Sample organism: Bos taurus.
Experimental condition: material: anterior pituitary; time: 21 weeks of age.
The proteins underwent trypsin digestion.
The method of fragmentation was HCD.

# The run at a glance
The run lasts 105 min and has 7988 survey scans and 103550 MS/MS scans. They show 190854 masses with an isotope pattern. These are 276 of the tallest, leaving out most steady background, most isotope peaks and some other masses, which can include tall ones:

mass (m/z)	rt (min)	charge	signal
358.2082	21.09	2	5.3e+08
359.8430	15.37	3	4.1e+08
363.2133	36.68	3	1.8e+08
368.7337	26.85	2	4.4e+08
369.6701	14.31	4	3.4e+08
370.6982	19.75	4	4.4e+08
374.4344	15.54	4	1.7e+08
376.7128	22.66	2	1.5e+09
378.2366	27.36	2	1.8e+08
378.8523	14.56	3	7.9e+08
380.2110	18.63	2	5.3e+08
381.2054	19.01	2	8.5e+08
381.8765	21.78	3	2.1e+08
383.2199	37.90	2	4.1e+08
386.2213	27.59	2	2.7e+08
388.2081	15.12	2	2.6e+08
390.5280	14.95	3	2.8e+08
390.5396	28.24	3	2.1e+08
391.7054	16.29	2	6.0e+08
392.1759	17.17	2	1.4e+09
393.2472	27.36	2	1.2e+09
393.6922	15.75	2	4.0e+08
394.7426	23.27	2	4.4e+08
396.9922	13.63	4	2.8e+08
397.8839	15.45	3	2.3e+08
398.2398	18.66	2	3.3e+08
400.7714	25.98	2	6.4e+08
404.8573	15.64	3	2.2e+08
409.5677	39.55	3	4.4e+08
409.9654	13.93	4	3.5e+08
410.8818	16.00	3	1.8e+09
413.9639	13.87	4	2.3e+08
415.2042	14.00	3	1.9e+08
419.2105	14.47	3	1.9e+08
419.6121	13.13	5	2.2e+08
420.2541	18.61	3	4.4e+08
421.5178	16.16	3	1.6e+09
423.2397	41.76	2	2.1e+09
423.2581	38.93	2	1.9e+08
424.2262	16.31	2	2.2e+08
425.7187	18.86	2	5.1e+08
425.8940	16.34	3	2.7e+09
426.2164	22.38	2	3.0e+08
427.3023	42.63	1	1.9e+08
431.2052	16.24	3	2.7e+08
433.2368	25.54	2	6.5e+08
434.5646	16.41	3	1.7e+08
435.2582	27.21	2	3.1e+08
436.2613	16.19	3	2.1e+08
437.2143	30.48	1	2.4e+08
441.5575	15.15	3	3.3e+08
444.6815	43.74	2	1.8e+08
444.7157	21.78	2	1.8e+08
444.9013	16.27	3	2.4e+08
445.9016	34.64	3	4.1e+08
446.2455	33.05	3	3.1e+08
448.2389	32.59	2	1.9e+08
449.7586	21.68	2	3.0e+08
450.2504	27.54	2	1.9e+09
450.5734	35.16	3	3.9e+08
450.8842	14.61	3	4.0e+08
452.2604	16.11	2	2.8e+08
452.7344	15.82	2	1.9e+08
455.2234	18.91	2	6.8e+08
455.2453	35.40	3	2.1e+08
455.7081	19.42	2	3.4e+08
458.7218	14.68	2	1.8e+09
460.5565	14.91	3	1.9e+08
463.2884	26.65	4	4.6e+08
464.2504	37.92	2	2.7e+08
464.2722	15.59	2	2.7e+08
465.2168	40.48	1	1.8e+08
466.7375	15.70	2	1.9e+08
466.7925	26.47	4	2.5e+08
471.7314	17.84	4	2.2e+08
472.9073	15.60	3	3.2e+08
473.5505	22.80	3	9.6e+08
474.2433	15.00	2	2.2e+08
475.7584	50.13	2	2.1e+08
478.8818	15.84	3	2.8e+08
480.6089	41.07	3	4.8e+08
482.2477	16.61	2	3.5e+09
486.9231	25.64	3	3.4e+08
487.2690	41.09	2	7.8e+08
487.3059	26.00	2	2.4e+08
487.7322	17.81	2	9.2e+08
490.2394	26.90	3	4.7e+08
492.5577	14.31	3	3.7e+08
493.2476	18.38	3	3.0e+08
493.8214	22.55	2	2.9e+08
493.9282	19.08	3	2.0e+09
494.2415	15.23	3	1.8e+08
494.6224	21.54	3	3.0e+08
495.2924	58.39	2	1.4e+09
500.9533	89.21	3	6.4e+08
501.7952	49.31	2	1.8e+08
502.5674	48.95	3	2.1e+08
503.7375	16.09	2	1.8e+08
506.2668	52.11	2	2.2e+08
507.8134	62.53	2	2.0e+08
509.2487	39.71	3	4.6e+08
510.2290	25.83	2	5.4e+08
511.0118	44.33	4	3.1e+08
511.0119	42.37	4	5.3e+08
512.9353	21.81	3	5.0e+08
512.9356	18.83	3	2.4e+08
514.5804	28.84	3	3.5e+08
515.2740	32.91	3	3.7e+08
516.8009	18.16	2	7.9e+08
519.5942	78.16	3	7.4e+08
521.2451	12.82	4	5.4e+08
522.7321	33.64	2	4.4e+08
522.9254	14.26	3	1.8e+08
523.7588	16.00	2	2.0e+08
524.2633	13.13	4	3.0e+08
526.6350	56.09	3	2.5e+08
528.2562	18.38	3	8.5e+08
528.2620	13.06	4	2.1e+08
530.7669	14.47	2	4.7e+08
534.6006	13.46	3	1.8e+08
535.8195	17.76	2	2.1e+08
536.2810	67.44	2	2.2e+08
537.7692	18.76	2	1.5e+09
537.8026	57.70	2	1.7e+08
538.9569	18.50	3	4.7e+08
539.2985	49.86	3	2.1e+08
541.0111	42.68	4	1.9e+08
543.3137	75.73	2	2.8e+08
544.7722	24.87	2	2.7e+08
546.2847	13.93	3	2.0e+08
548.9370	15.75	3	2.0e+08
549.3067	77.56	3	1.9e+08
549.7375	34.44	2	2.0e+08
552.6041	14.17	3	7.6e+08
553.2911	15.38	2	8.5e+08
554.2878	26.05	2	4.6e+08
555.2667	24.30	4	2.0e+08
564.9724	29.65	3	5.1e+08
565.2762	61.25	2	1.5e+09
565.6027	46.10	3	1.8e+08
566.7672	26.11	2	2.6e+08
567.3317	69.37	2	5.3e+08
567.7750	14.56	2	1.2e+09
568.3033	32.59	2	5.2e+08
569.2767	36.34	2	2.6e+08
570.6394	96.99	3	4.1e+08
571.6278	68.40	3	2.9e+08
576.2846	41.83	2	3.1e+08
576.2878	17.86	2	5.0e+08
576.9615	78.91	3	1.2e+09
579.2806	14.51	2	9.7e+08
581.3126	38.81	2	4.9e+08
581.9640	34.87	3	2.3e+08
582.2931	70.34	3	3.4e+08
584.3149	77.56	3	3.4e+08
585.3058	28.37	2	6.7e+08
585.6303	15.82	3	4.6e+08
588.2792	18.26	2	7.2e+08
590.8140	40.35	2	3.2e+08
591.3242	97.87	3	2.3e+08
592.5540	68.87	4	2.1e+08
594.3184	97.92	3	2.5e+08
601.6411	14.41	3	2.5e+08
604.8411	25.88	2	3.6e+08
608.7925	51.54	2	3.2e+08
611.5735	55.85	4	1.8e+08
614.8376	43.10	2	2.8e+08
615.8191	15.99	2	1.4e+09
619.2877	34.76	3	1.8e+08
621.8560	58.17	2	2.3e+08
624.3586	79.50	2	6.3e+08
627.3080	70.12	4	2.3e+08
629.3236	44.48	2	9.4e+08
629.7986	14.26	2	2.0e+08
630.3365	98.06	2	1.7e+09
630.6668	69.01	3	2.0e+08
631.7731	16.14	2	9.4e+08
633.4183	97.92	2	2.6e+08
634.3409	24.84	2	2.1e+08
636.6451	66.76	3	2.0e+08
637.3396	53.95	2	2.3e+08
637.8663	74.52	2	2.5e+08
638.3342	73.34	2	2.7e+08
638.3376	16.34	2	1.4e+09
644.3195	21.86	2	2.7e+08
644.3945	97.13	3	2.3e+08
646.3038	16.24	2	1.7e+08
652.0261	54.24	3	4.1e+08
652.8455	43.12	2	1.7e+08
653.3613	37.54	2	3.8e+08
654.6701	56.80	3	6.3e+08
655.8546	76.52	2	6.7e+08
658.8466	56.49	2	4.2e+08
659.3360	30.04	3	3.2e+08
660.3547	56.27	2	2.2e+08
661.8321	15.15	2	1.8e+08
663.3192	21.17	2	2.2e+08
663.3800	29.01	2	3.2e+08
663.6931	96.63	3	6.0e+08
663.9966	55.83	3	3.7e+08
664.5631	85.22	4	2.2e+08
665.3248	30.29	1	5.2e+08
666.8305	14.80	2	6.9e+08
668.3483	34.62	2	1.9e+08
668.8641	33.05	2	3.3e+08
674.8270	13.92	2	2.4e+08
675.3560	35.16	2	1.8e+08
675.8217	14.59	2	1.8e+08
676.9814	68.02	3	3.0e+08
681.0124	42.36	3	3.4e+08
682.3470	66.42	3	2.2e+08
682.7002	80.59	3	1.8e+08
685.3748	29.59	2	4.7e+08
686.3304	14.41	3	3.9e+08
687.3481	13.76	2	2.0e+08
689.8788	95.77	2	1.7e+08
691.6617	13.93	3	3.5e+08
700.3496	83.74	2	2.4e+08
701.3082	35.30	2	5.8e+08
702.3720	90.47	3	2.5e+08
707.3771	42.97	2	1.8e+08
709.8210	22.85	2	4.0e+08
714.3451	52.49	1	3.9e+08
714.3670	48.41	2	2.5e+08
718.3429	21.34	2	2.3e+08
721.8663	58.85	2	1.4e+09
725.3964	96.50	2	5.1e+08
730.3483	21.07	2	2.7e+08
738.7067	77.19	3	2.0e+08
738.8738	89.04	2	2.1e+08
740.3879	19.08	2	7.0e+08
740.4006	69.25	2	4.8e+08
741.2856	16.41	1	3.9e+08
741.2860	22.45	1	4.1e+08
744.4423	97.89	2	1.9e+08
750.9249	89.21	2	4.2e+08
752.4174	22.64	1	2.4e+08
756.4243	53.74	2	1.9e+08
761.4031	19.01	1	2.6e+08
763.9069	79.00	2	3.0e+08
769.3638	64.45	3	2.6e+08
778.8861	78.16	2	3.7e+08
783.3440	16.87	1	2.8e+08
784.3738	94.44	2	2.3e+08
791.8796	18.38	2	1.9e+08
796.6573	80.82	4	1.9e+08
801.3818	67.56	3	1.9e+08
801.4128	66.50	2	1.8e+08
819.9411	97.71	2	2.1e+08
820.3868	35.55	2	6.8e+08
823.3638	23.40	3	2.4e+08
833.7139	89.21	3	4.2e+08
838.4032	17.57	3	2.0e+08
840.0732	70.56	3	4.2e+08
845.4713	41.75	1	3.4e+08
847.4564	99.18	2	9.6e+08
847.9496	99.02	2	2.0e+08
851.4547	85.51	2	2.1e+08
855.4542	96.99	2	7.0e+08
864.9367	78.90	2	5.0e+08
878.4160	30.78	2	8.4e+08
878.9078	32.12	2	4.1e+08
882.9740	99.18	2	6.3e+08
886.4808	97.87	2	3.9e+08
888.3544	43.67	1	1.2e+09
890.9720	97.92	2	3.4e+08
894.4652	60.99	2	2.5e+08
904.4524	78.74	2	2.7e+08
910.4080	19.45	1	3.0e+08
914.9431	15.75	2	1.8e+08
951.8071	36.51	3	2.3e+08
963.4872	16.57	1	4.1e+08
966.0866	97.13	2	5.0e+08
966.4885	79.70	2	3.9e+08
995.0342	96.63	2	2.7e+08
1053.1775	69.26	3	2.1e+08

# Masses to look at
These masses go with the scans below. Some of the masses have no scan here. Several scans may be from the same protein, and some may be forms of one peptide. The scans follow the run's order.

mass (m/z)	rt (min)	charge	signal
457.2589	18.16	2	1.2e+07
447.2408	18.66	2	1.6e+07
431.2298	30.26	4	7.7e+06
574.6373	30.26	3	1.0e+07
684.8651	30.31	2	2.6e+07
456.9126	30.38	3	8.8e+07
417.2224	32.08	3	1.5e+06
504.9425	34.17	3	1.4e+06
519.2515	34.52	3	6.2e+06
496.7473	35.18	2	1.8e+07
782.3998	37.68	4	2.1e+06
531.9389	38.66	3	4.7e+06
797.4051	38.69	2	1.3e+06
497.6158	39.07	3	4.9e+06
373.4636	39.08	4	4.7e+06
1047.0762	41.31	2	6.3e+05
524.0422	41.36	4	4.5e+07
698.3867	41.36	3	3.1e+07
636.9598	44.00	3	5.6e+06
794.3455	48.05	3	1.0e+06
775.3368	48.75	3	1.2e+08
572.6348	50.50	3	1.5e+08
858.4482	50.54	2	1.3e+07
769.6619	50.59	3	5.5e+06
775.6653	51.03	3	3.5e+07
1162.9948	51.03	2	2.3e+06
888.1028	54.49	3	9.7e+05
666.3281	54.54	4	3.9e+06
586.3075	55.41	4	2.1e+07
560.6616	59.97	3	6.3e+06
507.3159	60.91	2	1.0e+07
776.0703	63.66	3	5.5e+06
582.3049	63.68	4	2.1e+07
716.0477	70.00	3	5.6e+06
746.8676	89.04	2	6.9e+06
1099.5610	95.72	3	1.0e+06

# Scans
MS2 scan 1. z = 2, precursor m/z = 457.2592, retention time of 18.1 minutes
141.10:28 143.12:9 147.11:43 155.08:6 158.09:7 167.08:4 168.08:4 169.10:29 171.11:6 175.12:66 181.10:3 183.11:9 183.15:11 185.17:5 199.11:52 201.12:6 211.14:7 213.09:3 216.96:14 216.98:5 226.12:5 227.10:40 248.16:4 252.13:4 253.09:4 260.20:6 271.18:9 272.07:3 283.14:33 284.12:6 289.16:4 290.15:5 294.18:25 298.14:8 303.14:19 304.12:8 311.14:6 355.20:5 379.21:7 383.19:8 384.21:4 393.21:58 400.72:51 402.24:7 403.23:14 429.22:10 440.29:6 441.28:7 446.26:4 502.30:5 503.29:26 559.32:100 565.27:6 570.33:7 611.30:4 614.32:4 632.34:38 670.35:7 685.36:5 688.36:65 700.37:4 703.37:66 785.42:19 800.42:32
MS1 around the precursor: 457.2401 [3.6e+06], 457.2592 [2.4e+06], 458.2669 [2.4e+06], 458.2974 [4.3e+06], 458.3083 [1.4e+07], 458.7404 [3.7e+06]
Peak labels: 175.12: y1 +R, 289.16: y2 +N, 402.24: y3 +L, 503.29: y4 +T, 632.34: y5 +E, 703.37: y6 +A, 800.42: y7 +P, 400.72: y7++, 211.14: b2 +IP, 158.09: y1-NH3, 614.32: y5-H2O, 685.36: y6-H2O, 393.21: b4-H2O, 183.15: a2, 298.14: int PAE
Top candidate: IPAETLNR [almost certain, 99%]

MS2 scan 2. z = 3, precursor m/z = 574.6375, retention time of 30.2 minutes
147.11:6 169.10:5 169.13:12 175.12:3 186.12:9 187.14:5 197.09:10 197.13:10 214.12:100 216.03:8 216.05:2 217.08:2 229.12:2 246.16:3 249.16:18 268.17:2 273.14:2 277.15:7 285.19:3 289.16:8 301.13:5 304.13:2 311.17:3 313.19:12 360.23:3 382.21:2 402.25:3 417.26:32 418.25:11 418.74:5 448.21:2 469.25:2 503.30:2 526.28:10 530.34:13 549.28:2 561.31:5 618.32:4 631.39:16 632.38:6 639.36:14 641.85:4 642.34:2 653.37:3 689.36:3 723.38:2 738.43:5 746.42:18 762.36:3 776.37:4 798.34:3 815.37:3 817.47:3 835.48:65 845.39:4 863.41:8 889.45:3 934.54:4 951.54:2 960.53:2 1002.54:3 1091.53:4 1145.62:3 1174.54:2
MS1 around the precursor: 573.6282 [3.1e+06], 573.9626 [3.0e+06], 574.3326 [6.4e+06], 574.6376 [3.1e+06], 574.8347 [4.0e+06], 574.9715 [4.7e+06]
Peak labels: 147.11: y1 +K, 360.23: y3 +GR, 417.26: y4 +G, 530.34: y5 +L, 631.39: y6 +T, 746.42: y7 +D, 1145.62: y11, 641.85: y12++ +H, 723.38: y13++ +Y, 277.15: b2 +YL, 762.36: b6, 863.41: b7 +T, 1091.53: b9 +LD, 845.39: b7-H2O, 249.16: a2
Top candidate: YLYHGQTLDTLGGRK [almost certain, 99%]
Likely also present: VNVPVIGGHAGK, 2+, precursor 574.33. Ions: 214.12: b2, 313.19: b3, 469.25: y5, 526.28: y6, 639.36: y7, 738.43: y8, 835.48: y9, 934.54: y10

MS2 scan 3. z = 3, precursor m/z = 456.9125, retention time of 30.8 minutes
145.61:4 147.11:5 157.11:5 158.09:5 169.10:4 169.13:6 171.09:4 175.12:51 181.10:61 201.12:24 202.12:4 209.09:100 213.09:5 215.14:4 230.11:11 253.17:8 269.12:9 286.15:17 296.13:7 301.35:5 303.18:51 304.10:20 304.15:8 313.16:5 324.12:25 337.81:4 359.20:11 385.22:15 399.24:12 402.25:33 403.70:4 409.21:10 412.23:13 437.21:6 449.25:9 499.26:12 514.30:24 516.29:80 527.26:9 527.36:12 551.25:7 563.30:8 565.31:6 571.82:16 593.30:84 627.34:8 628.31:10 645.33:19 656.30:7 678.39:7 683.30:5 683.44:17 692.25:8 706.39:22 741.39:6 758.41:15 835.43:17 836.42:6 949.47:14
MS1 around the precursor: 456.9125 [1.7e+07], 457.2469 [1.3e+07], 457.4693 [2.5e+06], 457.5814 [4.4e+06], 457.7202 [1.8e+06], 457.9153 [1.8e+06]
Peak labels: 175.12: y1 +R, 303.18: y2 +Q, 402.25: y3 +V, 516.29: y4 +N, 645.33: y5 +E, 758.41: y6 +L, 514.30: y8++ +LR, 571.82: y9++ +D, 157.11: y1-H2O, 158.09: y1-NH3, 286.15: y2-NH3, 385.22: y3-NH3, 499.26: y4-NH3, 628.31: y5-NH3, 741.39: y6-NH3, 449.25: y7-NH3++, 563.30: y9-NH3++, 209.09: b2-H2O, 324.12: b3-H2O, 593.30: b5-H2O, 706.39: b6-H2O, 835.43: b7-H2O, 836.42: b7-NH3, 949.47: b8-H2O, 213.09: int PD
Top candidate: EPDLRLENVQR [almost certain, 99%]

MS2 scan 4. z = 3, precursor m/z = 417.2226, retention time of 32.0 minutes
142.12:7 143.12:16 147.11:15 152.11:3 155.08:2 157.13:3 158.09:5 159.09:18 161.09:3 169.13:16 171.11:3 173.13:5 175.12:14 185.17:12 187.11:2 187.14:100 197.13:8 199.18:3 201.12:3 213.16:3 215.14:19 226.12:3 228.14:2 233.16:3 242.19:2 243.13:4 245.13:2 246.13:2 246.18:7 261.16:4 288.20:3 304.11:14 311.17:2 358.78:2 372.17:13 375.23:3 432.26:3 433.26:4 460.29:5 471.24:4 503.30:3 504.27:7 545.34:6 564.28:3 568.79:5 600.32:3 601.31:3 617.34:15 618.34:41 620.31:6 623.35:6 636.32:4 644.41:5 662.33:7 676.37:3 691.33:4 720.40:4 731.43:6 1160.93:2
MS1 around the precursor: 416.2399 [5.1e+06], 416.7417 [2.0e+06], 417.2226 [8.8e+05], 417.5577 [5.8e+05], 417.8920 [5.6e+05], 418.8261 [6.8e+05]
Peak labels: 175.12: y1 +R, 288.20: y2 +L, 375.23: y3 +S, 504.27: y4 +E, 568.79: y9++, 243.13: b2 +LE, 158.09: y1-NH3, 215.14: a2
Top candidate: LEAERFESLR [highly likely, 90%]

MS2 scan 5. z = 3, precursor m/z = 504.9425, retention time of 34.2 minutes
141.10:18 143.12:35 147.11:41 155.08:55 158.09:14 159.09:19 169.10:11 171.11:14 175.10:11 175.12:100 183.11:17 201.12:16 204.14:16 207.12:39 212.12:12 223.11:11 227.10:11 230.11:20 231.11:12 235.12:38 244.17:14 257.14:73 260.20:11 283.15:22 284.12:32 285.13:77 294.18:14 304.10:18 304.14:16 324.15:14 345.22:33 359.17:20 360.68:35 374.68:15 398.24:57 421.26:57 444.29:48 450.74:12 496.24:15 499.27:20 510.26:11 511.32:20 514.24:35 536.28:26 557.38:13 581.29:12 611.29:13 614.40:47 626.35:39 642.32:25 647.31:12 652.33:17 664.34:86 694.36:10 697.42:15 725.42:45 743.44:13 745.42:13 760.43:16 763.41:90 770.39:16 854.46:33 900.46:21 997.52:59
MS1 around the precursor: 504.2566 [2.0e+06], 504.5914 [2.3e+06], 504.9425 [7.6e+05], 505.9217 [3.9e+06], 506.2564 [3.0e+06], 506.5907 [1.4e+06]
Peak labels: 175.12: y1 +R, 345.22: y3 +AV, 444.29: y4 +V, 557.38: y5 +L, 614.40: y6 +G, 743.44: y7 +E, 257.14: b4++, 642.32: b5 +E, 770.39: b6 +Q, 158.09: y1-NH3, 725.42: y7-H2O, 854.46: y8-NH3, 499.27: p-NH3+++
Top candidate: QRDLEQEGLVAVR [almost certain, 99%]
Likely also present: HFTQPHVQDFVR, 3+, precursor 504.26. Ions: 285.13: b2, 421.26: y3, 514.24: b4, 536.28: y4, 611.29: b5, 664.34: y5, 763.41: y6, 900.46: y7, 997.52: y8

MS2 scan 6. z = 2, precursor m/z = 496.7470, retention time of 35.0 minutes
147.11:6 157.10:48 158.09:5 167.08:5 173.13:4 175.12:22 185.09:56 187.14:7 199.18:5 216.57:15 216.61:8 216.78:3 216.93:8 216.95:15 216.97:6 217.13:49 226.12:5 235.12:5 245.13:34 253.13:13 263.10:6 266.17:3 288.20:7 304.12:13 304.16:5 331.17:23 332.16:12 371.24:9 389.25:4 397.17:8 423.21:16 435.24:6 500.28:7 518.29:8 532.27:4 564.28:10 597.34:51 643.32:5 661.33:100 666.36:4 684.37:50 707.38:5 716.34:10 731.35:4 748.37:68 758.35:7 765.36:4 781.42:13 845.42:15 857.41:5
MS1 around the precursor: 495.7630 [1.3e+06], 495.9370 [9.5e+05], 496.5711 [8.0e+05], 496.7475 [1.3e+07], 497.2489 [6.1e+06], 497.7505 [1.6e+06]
Peak labels: 175.12: y1 +R, 288.20: y2 +I, 435.24: y3 +M(+15.99), 564.28: y4 +E, 661.33: y5 +P, 331.17: y5++, 748.37: y6 +S, 845.42: y7 +P, 423.21: y7++, 245.13: b2 +FP, 332.16: b3 +S, 158.09: y1-NH3, 371.24: y3-CH4SO, 500.28: y4-CH4SO, 597.34: y5-CH4SO, 643.32: y5-H2O, 684.37: y6-CH4SO, 781.42: y7-CH4SO, 217.13: a2, 157.10: int PS-CO, 167.08: int PS-H2O, 185.09: int PS
Top candidate: FPSPEM(+15.99)IR [almost certain, 99%]

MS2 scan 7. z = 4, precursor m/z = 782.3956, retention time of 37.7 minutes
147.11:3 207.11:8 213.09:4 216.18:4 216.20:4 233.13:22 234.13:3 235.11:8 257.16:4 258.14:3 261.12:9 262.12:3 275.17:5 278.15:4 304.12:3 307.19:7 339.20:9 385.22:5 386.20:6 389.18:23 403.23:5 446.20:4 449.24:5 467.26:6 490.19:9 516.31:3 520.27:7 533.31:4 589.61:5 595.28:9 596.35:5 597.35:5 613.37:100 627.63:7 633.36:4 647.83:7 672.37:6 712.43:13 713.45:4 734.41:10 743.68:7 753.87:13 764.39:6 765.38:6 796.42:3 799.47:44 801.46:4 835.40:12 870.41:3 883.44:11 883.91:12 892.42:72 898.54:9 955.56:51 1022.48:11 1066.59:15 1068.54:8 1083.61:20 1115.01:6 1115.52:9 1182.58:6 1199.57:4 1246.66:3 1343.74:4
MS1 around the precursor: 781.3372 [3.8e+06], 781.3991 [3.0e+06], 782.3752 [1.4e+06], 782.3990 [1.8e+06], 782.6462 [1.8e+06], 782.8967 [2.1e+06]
Peak labels: 147.11: y1 +K, 275.17: y2 +Q, 403.23: y3 +Q, 516.31: y4 +L, 613.37: y5 +P, 307.19: y5++, 712.43: y6 +V, 799.47: y7 +S, 898.54: y8 +V, 955.56: y9 +G, 1083.61: y10 +Q, 1343.74: y12 +PY, 672.37: y12++, 597.35: b5, 734.41: b6 +H, 647.83: b11++, 753.87: b13++ +PD, 835.40: b14++ +Y, 892.42: b15++ +N, 627.63: b16+++ +P, 1022.48: b17++ +Y, 1115.01: b19++ +QG, 743.68: b19+++, 257.16: y2-H2O, 258.14: y2-NH3, 385.22: y3-H2O, 386.20: y3-NH3, 1066.59: y10-NH3, 533.31: y10-H2O++, 883.91: b15-NH3++, 1199.57: b21-NH3++, 213.09: int PD, 233.13: int PY-CO, 261.12: int PY, 339.20: int PLQ, 389.18: int PYQ, 446.20: int PYQG, 467.26: int PLQQ, 490.19: int PDYN, 234.13: int PY-CO isotope
Top candidate: LRQQAHKEESSPDYNPYQGVSVPLQQK [almost certain, 99%]
Likely also present: AYFNGQSYIASSQK, 2+, precursor 782.38. Ions: 235.11: b2, 449.24: y4, 520.27: y5, 633.36: y6, 796.42: y7, 1068.54: y10, 1115.52: b10, 1182.58: y11

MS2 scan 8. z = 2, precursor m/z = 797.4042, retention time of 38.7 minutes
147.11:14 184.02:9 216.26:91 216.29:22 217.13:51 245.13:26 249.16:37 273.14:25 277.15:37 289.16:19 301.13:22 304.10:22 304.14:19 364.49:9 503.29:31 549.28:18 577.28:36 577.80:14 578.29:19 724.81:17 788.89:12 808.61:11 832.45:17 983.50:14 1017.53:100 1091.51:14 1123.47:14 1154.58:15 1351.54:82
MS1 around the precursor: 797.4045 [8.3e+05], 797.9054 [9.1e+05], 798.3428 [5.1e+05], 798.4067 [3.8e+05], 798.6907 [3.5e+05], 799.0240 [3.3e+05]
Compared with scan 2, this peptide measures about 128.10 Da lighter. Shared peaks include that scan's b2 and b9. Shifted by that mass, divided by the ion's charge: that scan's y4 to 289.16 (y3 here), y6 to 503.29 (y5 here), y11 to 1017.53 (y10 here), y12++ to 577.80 (y11++ here).
Peak labels: 289.16: y3 +GGR, 503.29: y5 +TL, 832.45: y8 +TLD, 1017.53: y10 +GQ, 1154.58: y11 +H, 577.80: y11++, 277.15: b2 +YL, 577.28: b4 +YH, 1091.51: b9, 249.16: a2, 549.28: a4, 788.89: p-NH3++, 273.14: int YH-CO, 301.13: int YH
Top candidate: YLYHGQTLDTLGGR [highly likely, 90%]

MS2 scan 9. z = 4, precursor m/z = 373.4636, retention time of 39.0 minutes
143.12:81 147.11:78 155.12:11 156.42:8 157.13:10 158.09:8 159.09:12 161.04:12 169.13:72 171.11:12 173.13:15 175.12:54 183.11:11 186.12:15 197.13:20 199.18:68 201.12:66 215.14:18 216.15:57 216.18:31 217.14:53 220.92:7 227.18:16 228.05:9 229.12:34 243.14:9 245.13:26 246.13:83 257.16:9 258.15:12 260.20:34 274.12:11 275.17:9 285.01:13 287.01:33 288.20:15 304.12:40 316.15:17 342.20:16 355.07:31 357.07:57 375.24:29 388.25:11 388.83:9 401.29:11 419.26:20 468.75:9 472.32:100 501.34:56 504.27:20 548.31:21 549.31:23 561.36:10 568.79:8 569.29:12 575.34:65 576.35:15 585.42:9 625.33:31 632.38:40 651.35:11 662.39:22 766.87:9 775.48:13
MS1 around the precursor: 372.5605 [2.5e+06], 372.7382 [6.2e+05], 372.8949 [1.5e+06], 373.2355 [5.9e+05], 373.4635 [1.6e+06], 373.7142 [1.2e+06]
Relative to scan 4, the neutral mass is about 241.18 Da heavier. Recurring here: that scan's y1, y2, y3 and y9++.
Peak labels: 175.12: y1 +R, 288.20: y2 +L, 375.24: y3 +S, 651.35: y5 +FE, 468.75: y7++ +ER, 568.79: y9++ +EA, 625.33: y10++ +L, 158.09: y1-NH3, 169.13: b3-H2O++
Top candidate: IKLEAERFESLR [highly likely, 90%]

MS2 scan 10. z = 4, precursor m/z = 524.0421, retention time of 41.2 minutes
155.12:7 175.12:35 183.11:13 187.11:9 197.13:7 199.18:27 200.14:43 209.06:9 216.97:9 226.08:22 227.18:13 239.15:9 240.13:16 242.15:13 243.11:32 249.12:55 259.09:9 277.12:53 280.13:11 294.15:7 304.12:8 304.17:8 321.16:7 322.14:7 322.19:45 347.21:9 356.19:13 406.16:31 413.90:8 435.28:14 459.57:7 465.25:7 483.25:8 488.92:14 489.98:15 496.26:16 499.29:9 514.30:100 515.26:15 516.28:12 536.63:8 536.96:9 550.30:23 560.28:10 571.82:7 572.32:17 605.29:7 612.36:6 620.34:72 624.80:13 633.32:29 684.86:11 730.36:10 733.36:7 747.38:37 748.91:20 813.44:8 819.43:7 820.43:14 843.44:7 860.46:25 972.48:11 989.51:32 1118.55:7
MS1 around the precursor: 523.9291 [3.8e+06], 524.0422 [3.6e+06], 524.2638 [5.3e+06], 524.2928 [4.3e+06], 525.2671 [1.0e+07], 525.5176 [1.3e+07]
Compared with scan 3, the neutral mass is about 724.42 Da heavier. Shared peaks include scan 3's y1, y4, y8++ and y9++.
Peak labels: 175.12: y1 +R, 516.28: y4 +NVQ, 514.30: y8++, 571.82: y9++ +D, 620.34: y10++ +P, 413.90: y10+++, 684.86: y11++ +E, 748.91: y12++ +K, 243.11: b2 +NQ, 356.19: b3 +L, 226.08: b2-NH3, 483.25: int QKEP, 499.29: int LQKE
Top candidate: NQLLQKEPDLRLENVQR [almost certain, 99%]

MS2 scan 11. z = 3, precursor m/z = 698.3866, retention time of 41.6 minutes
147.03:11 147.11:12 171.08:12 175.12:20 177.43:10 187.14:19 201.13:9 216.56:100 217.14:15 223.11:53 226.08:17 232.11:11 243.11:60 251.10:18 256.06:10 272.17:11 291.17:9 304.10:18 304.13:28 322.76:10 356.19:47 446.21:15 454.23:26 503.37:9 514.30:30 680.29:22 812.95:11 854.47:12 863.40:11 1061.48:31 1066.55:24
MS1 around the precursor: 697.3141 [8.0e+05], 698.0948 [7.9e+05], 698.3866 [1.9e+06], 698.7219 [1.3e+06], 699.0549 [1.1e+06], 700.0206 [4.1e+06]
Same neutral mass as scan 10, in a different charge state and at about the same time. Shared peaks include scan 10's b2, b3, y1 and y8++.
Peak labels: 175.12: y1 +R, 514.30: y8++, 812.95: y13++, 243.11: b2 +NQ, 356.19: b3 +L, 854.47: b7, 1066.55: b9 +PD, 226.08: b2-NH3
Top candidate: NQLLQKEPDLRLENVQR [highly likely, 90%]

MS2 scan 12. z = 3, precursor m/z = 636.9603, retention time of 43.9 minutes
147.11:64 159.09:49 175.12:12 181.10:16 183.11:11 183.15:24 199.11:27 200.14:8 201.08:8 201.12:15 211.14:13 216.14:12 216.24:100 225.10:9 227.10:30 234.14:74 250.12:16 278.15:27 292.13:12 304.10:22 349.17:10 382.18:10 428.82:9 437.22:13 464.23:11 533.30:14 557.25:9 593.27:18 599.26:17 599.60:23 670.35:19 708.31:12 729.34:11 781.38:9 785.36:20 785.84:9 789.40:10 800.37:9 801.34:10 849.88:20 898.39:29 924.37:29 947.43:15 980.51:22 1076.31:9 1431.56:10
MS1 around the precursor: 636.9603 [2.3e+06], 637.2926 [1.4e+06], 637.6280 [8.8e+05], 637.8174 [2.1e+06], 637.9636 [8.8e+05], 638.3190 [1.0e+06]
Peak labels: 147.11: y1 +K, 278.15: y2 +M, 464.23: y3 +W, 593.27: y4 +E, 708.31: y5 +D, 924.37: y7 +SE, 785.36: y13++, 849.88: y14++ +E, 898.39: y15++ +P, 599.26: y15+++, 211.14: b2 +LP, 670.35: b6, 183.15: a2, 159.09: imm(W), 599.60: y15+++ isotope
Top candidate: LPESSRDSLSEDEWMK [almost certain, 99%]

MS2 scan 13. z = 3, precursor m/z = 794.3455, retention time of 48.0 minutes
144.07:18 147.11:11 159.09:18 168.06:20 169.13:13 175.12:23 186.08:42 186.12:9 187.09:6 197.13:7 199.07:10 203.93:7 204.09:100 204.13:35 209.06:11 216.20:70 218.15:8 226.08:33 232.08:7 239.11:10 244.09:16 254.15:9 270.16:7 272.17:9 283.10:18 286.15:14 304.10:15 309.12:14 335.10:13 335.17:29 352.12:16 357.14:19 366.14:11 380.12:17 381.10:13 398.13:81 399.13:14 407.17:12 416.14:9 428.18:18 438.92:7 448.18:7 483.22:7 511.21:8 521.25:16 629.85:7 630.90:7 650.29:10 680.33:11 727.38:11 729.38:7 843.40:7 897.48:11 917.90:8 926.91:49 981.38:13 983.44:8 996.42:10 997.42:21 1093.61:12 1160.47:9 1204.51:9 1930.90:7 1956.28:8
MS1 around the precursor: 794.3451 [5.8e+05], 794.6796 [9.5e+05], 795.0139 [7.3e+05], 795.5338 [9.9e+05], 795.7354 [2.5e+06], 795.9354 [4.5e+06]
Peak labels: 204.13: y1 +K(+57.02), 335.17: y2 +M, 521.25: y3 +W, 650.29: y4 +E, 926.91: y15++, 983.44: y16++ +L, 244.09: b2 +EN, 416.14: b4 +GD, 186.12: y1-H2O, 917.90: y15-H2O++, 226.08: b2-H2O, 283.10: b3-H2O, 398.13: b4-H2O, 511.21: b5-H2O, 159.09: imm(W)
Top candidate: ENGDLPESSRDSLSEDEWMK(+57.02) [less likely, 35%]; ENGDLPESSRDSLSEDEWM(+57.02)K [less likely, 5%]

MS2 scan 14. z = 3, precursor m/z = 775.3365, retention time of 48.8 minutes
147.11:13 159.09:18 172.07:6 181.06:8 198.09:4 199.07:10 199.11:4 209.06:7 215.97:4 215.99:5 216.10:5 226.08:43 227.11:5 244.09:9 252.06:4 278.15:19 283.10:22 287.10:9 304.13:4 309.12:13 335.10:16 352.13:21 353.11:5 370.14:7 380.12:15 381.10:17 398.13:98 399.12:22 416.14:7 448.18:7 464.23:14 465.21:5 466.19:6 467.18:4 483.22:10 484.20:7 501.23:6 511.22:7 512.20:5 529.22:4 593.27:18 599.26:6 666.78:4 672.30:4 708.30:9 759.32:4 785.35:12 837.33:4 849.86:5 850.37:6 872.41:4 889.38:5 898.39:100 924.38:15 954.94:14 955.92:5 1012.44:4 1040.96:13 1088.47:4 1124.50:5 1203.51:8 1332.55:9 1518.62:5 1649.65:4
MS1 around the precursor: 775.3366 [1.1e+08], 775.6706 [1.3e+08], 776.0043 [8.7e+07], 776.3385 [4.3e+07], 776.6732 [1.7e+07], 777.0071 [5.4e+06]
Relative to scan 12, this peptide measures about 415.13 Da heavier. Recurring here: scan 12's y2, y3, y4, y5, y7, y13++, y14++ and y15++.
Peak labels: 147.11: y1 +K, 278.15: y2 +M, 464.23: y3 +W, 593.27: y4 +E, 708.30: y5 +D, 924.38: y7 +SE, 1124.50: y9 +SL, 785.35: y13++, 849.86: y14++ +E, 898.39: y15++ +P, 954.94: y16++ +L, 1040.96: y18++ +GD, 244.09: b2 +EN, 416.14: b4 +GD, 529.22: b5 +L, 889.38: y15-H2O++, 226.08: b2-H2O, 283.10: b3-H2O, 398.13: b4-H2O, 511.22: b5-H2O, 512.20: b5-NH3, 216.10: a2, 501.23: a5, 172.07: int NG, 287.10: int NGD, 672.30: int PESSRD, 159.09: imm(W), 850.37: y14++ isotope
Top candidate: ENGDLPESSRDSLSEDEWMK [almost certain, 99%]

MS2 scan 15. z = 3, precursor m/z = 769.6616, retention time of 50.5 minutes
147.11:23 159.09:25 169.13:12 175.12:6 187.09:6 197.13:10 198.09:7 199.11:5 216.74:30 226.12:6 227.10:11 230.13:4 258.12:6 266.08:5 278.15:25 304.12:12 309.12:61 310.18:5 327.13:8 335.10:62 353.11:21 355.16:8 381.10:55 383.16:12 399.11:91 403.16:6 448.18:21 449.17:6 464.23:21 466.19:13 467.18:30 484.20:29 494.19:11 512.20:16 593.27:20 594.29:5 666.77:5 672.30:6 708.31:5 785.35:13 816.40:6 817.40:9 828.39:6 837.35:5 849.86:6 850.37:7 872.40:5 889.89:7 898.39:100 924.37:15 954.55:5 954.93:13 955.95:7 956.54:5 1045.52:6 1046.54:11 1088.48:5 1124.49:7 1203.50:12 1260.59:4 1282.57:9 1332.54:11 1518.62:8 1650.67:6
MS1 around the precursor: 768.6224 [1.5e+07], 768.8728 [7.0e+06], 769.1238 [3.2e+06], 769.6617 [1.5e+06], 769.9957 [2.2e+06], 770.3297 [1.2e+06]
Against scan 14, the neutral mass is about 17.02 Da lighter. Shared peaks include scan 14's y4, y5, y7, y9, y13++, y14++, y15++ and y16++. Moved by the same mass: that scan's b4 to 399.11, b5 to 512.20.
Peak labels: 147.11: y1 +K, 278.15: y2 +M, 464.23: y3 +W, 593.27: y4 +E, 708.31: y5 +D, 837.35: y6 +E, 924.37: y7 +S, 1124.49: y9 +SL, 785.35: y13++, 849.86: y14++ +E, 898.39: y15++ +P, 954.93: y16++ +L, 399.11: b4, 512.20: b5 +L, 889.89: y15-NH3++, 266.08: b3-H2O, 381.10: b4-H2O, 494.19: b5-H2O, 484.20: a5, 199.11: int PE-CO, 227.10: int PE, 383.16: int N(-17.03)GDL, 672.30: int PESSRD, 159.09: imm(W), 850.37: y14++ isotope
Top candidate: EN(-17.03)GDLPESSRDSLSEDEWMK [more likely than not, 70%]

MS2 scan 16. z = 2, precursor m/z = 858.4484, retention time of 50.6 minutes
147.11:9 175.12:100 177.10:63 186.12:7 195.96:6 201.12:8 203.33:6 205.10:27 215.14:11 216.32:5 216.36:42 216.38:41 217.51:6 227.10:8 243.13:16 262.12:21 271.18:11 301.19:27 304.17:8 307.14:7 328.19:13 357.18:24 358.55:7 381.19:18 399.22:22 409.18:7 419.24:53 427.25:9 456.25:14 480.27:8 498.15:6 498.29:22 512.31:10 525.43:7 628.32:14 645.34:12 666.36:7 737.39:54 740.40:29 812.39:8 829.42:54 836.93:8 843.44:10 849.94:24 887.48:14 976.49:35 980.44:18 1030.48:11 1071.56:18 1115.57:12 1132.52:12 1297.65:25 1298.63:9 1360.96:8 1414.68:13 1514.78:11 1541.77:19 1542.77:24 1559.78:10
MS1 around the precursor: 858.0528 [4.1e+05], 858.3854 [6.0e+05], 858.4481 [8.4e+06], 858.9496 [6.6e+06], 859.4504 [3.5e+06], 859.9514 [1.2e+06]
Peak labels: 175.12: y1 +R, 419.24: y3 +MI, 645.34: y5 +PE, 829.42: y7 +PS, 976.49: y8 +F, 737.39: y12++, 243.13: b2 +LE, 357.18: b3 +N, 456.25: b4 +V, 740.40: b6 +QR, 887.48: b7 +F, 1071.56: b9 +PS, 1297.65: b11 +PE, 1541.77: b13 +MI, 271.18: y2-NH3, 628.32: y5-NH3, 812.39: y7-NH3, 1115.57: y9-NH3, 215.14: a2, 849.94: p-NH3++, 227.10: int PE, 1542.77: b13 isotope
Top candidate: LENVQRFPSPEMIR [almost certain, 99%]

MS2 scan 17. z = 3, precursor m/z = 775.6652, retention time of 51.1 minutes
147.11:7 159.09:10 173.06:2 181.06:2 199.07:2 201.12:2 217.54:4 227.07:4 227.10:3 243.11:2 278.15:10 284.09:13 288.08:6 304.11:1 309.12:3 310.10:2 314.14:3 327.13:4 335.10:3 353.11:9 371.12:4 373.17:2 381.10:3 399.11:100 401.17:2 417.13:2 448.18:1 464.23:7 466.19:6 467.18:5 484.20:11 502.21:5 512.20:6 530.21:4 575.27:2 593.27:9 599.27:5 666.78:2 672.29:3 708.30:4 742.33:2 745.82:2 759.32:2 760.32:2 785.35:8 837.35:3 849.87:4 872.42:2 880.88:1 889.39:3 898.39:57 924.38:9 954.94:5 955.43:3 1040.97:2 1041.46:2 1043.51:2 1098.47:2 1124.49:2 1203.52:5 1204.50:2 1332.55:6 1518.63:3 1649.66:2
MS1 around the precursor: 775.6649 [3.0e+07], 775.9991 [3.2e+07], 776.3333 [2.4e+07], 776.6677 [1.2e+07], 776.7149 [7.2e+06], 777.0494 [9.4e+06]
Against scan 14, this peptide measures about 0.99 Da heavier. Shared peaks include scan 14's y4, y5, y7, y9, y13++, y14++, y15++ and y16++. Moved by the same mass: that scan's b4 to 417.13, b5 to 530.21.
Peak labels: 147.11: y1 +K, 278.15: y2 +M, 464.23: y3 +W, 593.27: y4 +E, 708.30: y5 +D, 837.35: y6 +E, 924.38: y7 +S, 1124.49: y9 +SL, 785.35: y13++, 849.87: y14++ +E, 898.39: y15++ +P, 954.94: y16++ +L, 1098.47: y19++ +N(+0.98)GD, 417.13: b4, 530.21: b5 +L, 575.27: y4-H2O, 889.39: y15-H2O++, 227.07: b2-H2O, 284.09: b3-H2O, 399.11: b4-H2O, 512.20: b5-H2O, 502.21: a5, 173.06: int N(+0.98)G, 201.12: int SL, 227.10: int PE, 288.08: int N(+0.98)GD, 304.11: int ESS, 159.09: imm(W)
Top candidate: EN(+0.98)GDLPESSRDSLSEDEWMK [highly likely, 95%]

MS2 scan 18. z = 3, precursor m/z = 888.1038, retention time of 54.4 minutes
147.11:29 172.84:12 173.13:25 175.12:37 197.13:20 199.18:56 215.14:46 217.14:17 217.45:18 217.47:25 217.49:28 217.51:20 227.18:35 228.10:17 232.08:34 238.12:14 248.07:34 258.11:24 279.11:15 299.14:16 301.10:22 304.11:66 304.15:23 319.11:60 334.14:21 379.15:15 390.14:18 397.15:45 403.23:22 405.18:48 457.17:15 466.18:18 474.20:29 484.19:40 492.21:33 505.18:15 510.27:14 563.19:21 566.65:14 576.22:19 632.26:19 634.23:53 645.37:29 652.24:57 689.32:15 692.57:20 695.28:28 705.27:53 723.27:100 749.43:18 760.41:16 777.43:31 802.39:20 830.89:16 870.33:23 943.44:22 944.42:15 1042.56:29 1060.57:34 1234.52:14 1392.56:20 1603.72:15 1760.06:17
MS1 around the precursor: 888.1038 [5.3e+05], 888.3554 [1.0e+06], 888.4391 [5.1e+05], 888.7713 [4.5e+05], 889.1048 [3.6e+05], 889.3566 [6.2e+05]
Peak labels: 175.12: y1 +R, 403.23: y3 +VE, 645.37: y5 +NK, 760.41: y6 +D, 1392.56: y12, 943.44: y17++, 777.43: b7, 1060.57: b10 +PSV, 510.27: b5-NH3, 1042.56: b10-H2O, 215.14: a2, 749.43: a7
Top candidate: EIGNLLHPSVPISDDEDADNKVER [highly likely, 90%]

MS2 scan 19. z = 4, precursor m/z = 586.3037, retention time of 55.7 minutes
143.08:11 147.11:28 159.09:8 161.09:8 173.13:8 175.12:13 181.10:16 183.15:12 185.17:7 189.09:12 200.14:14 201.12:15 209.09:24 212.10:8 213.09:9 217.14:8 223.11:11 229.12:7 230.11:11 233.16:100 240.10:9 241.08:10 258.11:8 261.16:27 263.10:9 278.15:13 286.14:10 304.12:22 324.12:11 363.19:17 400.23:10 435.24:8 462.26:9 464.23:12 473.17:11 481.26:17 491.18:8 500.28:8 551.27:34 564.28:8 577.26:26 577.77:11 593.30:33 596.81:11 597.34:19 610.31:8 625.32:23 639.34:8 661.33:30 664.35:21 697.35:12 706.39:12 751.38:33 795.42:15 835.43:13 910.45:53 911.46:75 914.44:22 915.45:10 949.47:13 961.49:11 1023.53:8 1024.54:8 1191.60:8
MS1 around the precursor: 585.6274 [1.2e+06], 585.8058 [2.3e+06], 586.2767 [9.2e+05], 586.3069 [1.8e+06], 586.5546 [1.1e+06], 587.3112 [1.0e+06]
Against scan 6, the neutral mass is about 1349.71 Da heavier. The peaks in common include scan 6's y1, y3, y4 and y5.
Peak labels: 175.12: y1 +R, 435.24: y3 +M(+15.99)I, 564.28: y4 +E, 661.33: y5 +P, 500.28: y4-CH4SO, 597.34: y5-CH4SO, 209.09: b2-H2O, 324.12: b3-H2O, 593.30: b5-H2O, 706.39: b6-H2O, 835.43: b7-H2O, 949.47: b8-H2O
Top candidate: EPDLRLENVQRFPSPEM(+15.99)IR [about even, 60%]
Likely also present: QEYSLSWMK, 2+, precursor 586.28. Ions: 147.11: y1, 258.11: b2, 278.15: y2, 464.23: y3, 551.27: y4, 664.35: y5, 751.38: y6

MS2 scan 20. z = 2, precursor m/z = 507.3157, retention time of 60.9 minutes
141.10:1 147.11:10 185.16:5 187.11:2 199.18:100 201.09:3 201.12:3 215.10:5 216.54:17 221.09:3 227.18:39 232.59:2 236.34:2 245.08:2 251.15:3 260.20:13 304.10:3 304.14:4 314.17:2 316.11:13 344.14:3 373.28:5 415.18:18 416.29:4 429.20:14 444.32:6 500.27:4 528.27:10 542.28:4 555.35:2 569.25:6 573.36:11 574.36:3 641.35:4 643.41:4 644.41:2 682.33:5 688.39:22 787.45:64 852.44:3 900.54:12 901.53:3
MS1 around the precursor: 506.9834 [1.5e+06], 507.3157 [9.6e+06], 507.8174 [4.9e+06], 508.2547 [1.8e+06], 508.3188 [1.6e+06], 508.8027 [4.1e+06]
Peak labels: 147.11: y1 +K, 260.20: y2 +L, 373.28: y3 +I, 444.32: y4 +A, 573.36: y5 +E, 688.39: y6 +D, 787.45: y7 +V, 900.54: y8 +L, 227.18: b2 +LL, 641.35: b6, 555.35: y5-H2O, 199.18: a2, 187.11: int VD-CO, 201.09: int EA, 215.10: int VD, 245.08: int DE, 316.11: int DEA, 344.14: int VDE, 415.18: int VDEA, 429.20: int DEAI
Top candidate: LLVDEAILK [almost certain, 99%]

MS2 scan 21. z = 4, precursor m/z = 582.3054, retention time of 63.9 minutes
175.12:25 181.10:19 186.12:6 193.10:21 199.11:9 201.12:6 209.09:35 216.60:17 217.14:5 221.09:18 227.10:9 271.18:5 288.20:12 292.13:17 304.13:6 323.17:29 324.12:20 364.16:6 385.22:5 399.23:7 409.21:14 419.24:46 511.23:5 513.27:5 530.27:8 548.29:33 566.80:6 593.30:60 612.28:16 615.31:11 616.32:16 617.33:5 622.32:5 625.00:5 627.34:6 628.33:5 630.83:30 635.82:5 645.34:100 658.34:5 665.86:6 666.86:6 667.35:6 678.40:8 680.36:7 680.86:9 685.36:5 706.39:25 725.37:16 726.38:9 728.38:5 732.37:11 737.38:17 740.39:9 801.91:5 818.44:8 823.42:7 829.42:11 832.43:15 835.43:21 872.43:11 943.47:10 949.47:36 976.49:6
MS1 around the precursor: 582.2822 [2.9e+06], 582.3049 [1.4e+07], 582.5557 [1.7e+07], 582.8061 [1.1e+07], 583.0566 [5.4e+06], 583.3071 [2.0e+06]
Compared with scan 16, this peptide measures about 610.31 Da heavier. Shared peaks include that scan's y1, y3, y5, y7, y8 and y12++.
Peak labels: 175.12: y1 +R, 288.20: y2 +I, 419.24: y3 +M, 548.29: y4 +E, 645.34: y5 +P, 323.17: y5++, 732.37: y6 +S, 829.42: y7 +P, 976.49: y8 +F, 566.80: y9++ +R, 630.83: y10++ +Q, 680.36: y11++ +V, 737.38: y12++ +N, 801.91: y13++ +E, 227.10: b2 +EP, 271.18: y2-NH3, 530.27: y4-H2O, 627.34: y5-H2O, 622.32: y10-NH3++, 728.38: y12-H2O++, 209.09: b2-H2O, 324.12: b3-H2O, 593.30: b5-H2O, 706.39: b6-H2O, 835.43: b7-H2O, 949.47: b8-H2O, 666.86: b11-H2O++, 667.35: b11-NH3++, 740.39: b12-H2O++, 832.43: b14-H2O++, 199.11: a2, 385.22: int DLR, 399.23: int RLE, 680.86: y11++ isotope
Top candidate: EPDLRLENVQRFPSPEMIR [almost certain, 99%]

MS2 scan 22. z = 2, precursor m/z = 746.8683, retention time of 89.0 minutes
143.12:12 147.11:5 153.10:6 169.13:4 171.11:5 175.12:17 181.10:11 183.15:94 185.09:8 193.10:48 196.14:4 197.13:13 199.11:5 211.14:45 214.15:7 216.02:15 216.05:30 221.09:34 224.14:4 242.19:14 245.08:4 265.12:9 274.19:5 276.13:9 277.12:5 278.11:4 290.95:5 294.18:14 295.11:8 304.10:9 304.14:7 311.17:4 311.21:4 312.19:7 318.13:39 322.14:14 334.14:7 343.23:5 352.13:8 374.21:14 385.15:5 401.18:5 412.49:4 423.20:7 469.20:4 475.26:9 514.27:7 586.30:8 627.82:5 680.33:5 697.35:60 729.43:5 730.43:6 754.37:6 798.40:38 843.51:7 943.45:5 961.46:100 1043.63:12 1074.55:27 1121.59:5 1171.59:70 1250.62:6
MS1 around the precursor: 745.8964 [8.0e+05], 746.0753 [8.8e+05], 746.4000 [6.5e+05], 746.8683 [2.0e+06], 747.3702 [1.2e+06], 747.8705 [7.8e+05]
Peak labels: 175.12: y1 +R, 697.35: y5, 798.40: y6 +T, 961.46: y7 +Y, 1074.55: y8 +I, 1171.59: y9 +P, 586.30: y9++, 221.09: b2 +GY, 322.14: b3 +T, 680.33: y5-NH3, 943.45: y7-H2O, 627.82: y10-H2O++, 401.18: b4-H2O, 514.27: b5-H2O, 193.10: a2, 171.11: int TP-CO, 181.10: int TP-H2O, 183.15: int PI-CO, 199.11: int TP, 211.14: int PI, 265.12: int YT, 294.18: int TPI-H2O, 312.19: int TPI, 374.21: int PIY, 475.26: int YTPI
Top candidate: GYTPIYTPFFMR [almost certain, 99%]

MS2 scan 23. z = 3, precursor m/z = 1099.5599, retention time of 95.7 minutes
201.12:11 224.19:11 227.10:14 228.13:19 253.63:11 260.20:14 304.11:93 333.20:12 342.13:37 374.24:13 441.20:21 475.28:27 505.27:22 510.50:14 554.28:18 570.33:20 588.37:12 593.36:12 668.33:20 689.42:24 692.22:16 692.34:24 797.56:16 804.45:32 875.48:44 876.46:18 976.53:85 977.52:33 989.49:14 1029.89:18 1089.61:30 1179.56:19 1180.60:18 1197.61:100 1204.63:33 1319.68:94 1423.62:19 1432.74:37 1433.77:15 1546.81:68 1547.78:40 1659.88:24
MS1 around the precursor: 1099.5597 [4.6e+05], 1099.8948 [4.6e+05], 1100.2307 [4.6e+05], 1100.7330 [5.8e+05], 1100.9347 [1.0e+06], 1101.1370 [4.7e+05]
Peak labels: 260.20: y2 +LK, 374.24: y3 +N, 475.28: y4 +T, 588.37: y5 +L, 689.42: y6 +T, 804.45: y7 +D, 875.48: y8 +A, 976.53: y9 +T, 1089.61: y10 +L, 1204.63: y11 +D, 1319.68: y12 +D, 1432.74: y13 +L, 1546.81: y14 +N, 1659.88: y15 +L, 1197.61: b11, 989.49: b18++, 1180.60: b11-NH3, 201.12: int SI, 227.10: int EP, 228.13: int LN, 342.13: int PED, 441.20: int PEDV, 554.28: int PEDVL, 668.33: int PEDVLN
Top candidate: KKEPVGNDESIPEDVLNLDDLTADTLTNLK [almost certain, 99%]

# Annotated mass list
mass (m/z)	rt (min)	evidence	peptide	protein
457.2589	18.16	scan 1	IPAETLNR	TGFBI
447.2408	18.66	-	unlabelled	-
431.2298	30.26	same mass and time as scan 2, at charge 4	YLYHGQTLDTLGGRK	TGFBI
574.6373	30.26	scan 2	YLYHGQTLDTLGGRK	TGFBI
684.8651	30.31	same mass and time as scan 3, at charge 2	EPDLRLENVQR	SCG2
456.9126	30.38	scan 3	EPDLRLENVQR	SCG2
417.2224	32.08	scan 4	LEAERFESLR	SARS1
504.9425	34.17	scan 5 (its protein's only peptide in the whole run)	QRDLEQEGLVAVR	SCRN2 (rests on one peptide)
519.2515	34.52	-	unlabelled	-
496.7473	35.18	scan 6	FPSPEM(+15.99)IR	SCG2
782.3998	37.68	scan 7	LRQQAHKEESSPDYNPYQGVSVPLQQK	SCG2
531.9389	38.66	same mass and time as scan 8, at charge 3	YLYHGQTLDTLGGR	TGFBI
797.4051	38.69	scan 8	YLYHGQTLDTLGGR	TGFBI
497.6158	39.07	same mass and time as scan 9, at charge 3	IKLEAERFESLR	SARS1
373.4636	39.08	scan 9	IKLEAERFESLR	SARS1
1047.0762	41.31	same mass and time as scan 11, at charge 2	NQLLQKEPDLRLENVQR	SCG2
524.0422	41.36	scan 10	NQLLQKEPDLRLENVQR	SCG2
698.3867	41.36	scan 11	NQLLQKEPDLRLENVQR	SCG2
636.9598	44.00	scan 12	LPESSRDSLSEDEWMK	SCG2
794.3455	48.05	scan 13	ENGDLPESSRDSLSEDEWMK(+57.02) (only a guess)	SCG2, if the peptide is right
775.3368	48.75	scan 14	ENGDLPESSRDSLSEDEWMK	SCG2
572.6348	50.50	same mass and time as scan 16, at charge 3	LENVQRFPSPEMIR	SCG2
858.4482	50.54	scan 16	LENVQRFPSPEMIR	SCG2
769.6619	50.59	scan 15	EN(-17.03)GDLPESSRDSLSEDEWMK (uncertain)	SCG2, if the peptide is right
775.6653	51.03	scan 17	EN(+0.98)GDLPESSRDSLSEDEWMK	SCG2
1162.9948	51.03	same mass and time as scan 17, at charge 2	EN(+0.98)GDLPESSRDSLSEDEWMK	SCG2
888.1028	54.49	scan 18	EIGNLLHPSVPISDDEDADNKVER	SARS1
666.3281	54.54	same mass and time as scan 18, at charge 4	EIGNLLHPSVPISDDEDADNKVER	SARS1
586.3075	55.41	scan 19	EPDLRLENVQRFPSPEM(+15.99)IR (uncertain)	SCG2, if the peptide is right
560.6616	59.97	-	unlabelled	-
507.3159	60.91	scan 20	LLVDEAILK	SARS1
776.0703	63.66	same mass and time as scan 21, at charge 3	EPDLRLENVQRFPSPEMIR	SCG2
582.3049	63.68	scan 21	EPDLRLENVQRFPSPEMIR	SCG2
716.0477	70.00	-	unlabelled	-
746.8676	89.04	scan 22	GYTPIYTPFFMR	SARS1
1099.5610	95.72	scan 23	KKEPVGNDESIPEDVLNLDDLTADTLTNLK	SARS1

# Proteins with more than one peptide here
- Scans 1, 2 and 8: 3 peptides of Transforming growth factor-beta-induced protein ig-h3 (TGFBI, P55906). These scans cover residues 288-295 and 448-462 of its 683 residues.
- Scans 3, 6, 7, 10, 11, 12, 14, 16, 17 and 21: 8 peptides of Secretogranin-2 (SCG2, P20616). These scans cover residues 33-57 and 65-111 of its 613 residues. Scans 13, 15 and 19 may belong here too.
- Scans 4, 9, 18, 20, 22 and 23: 6 peptides of Serine--tRNA ligase, cytoplasmic (SARS1, Q9GMB8). These scans cover residues 70-99, 108-116, 122-157 and 219-230 of its 514 residues.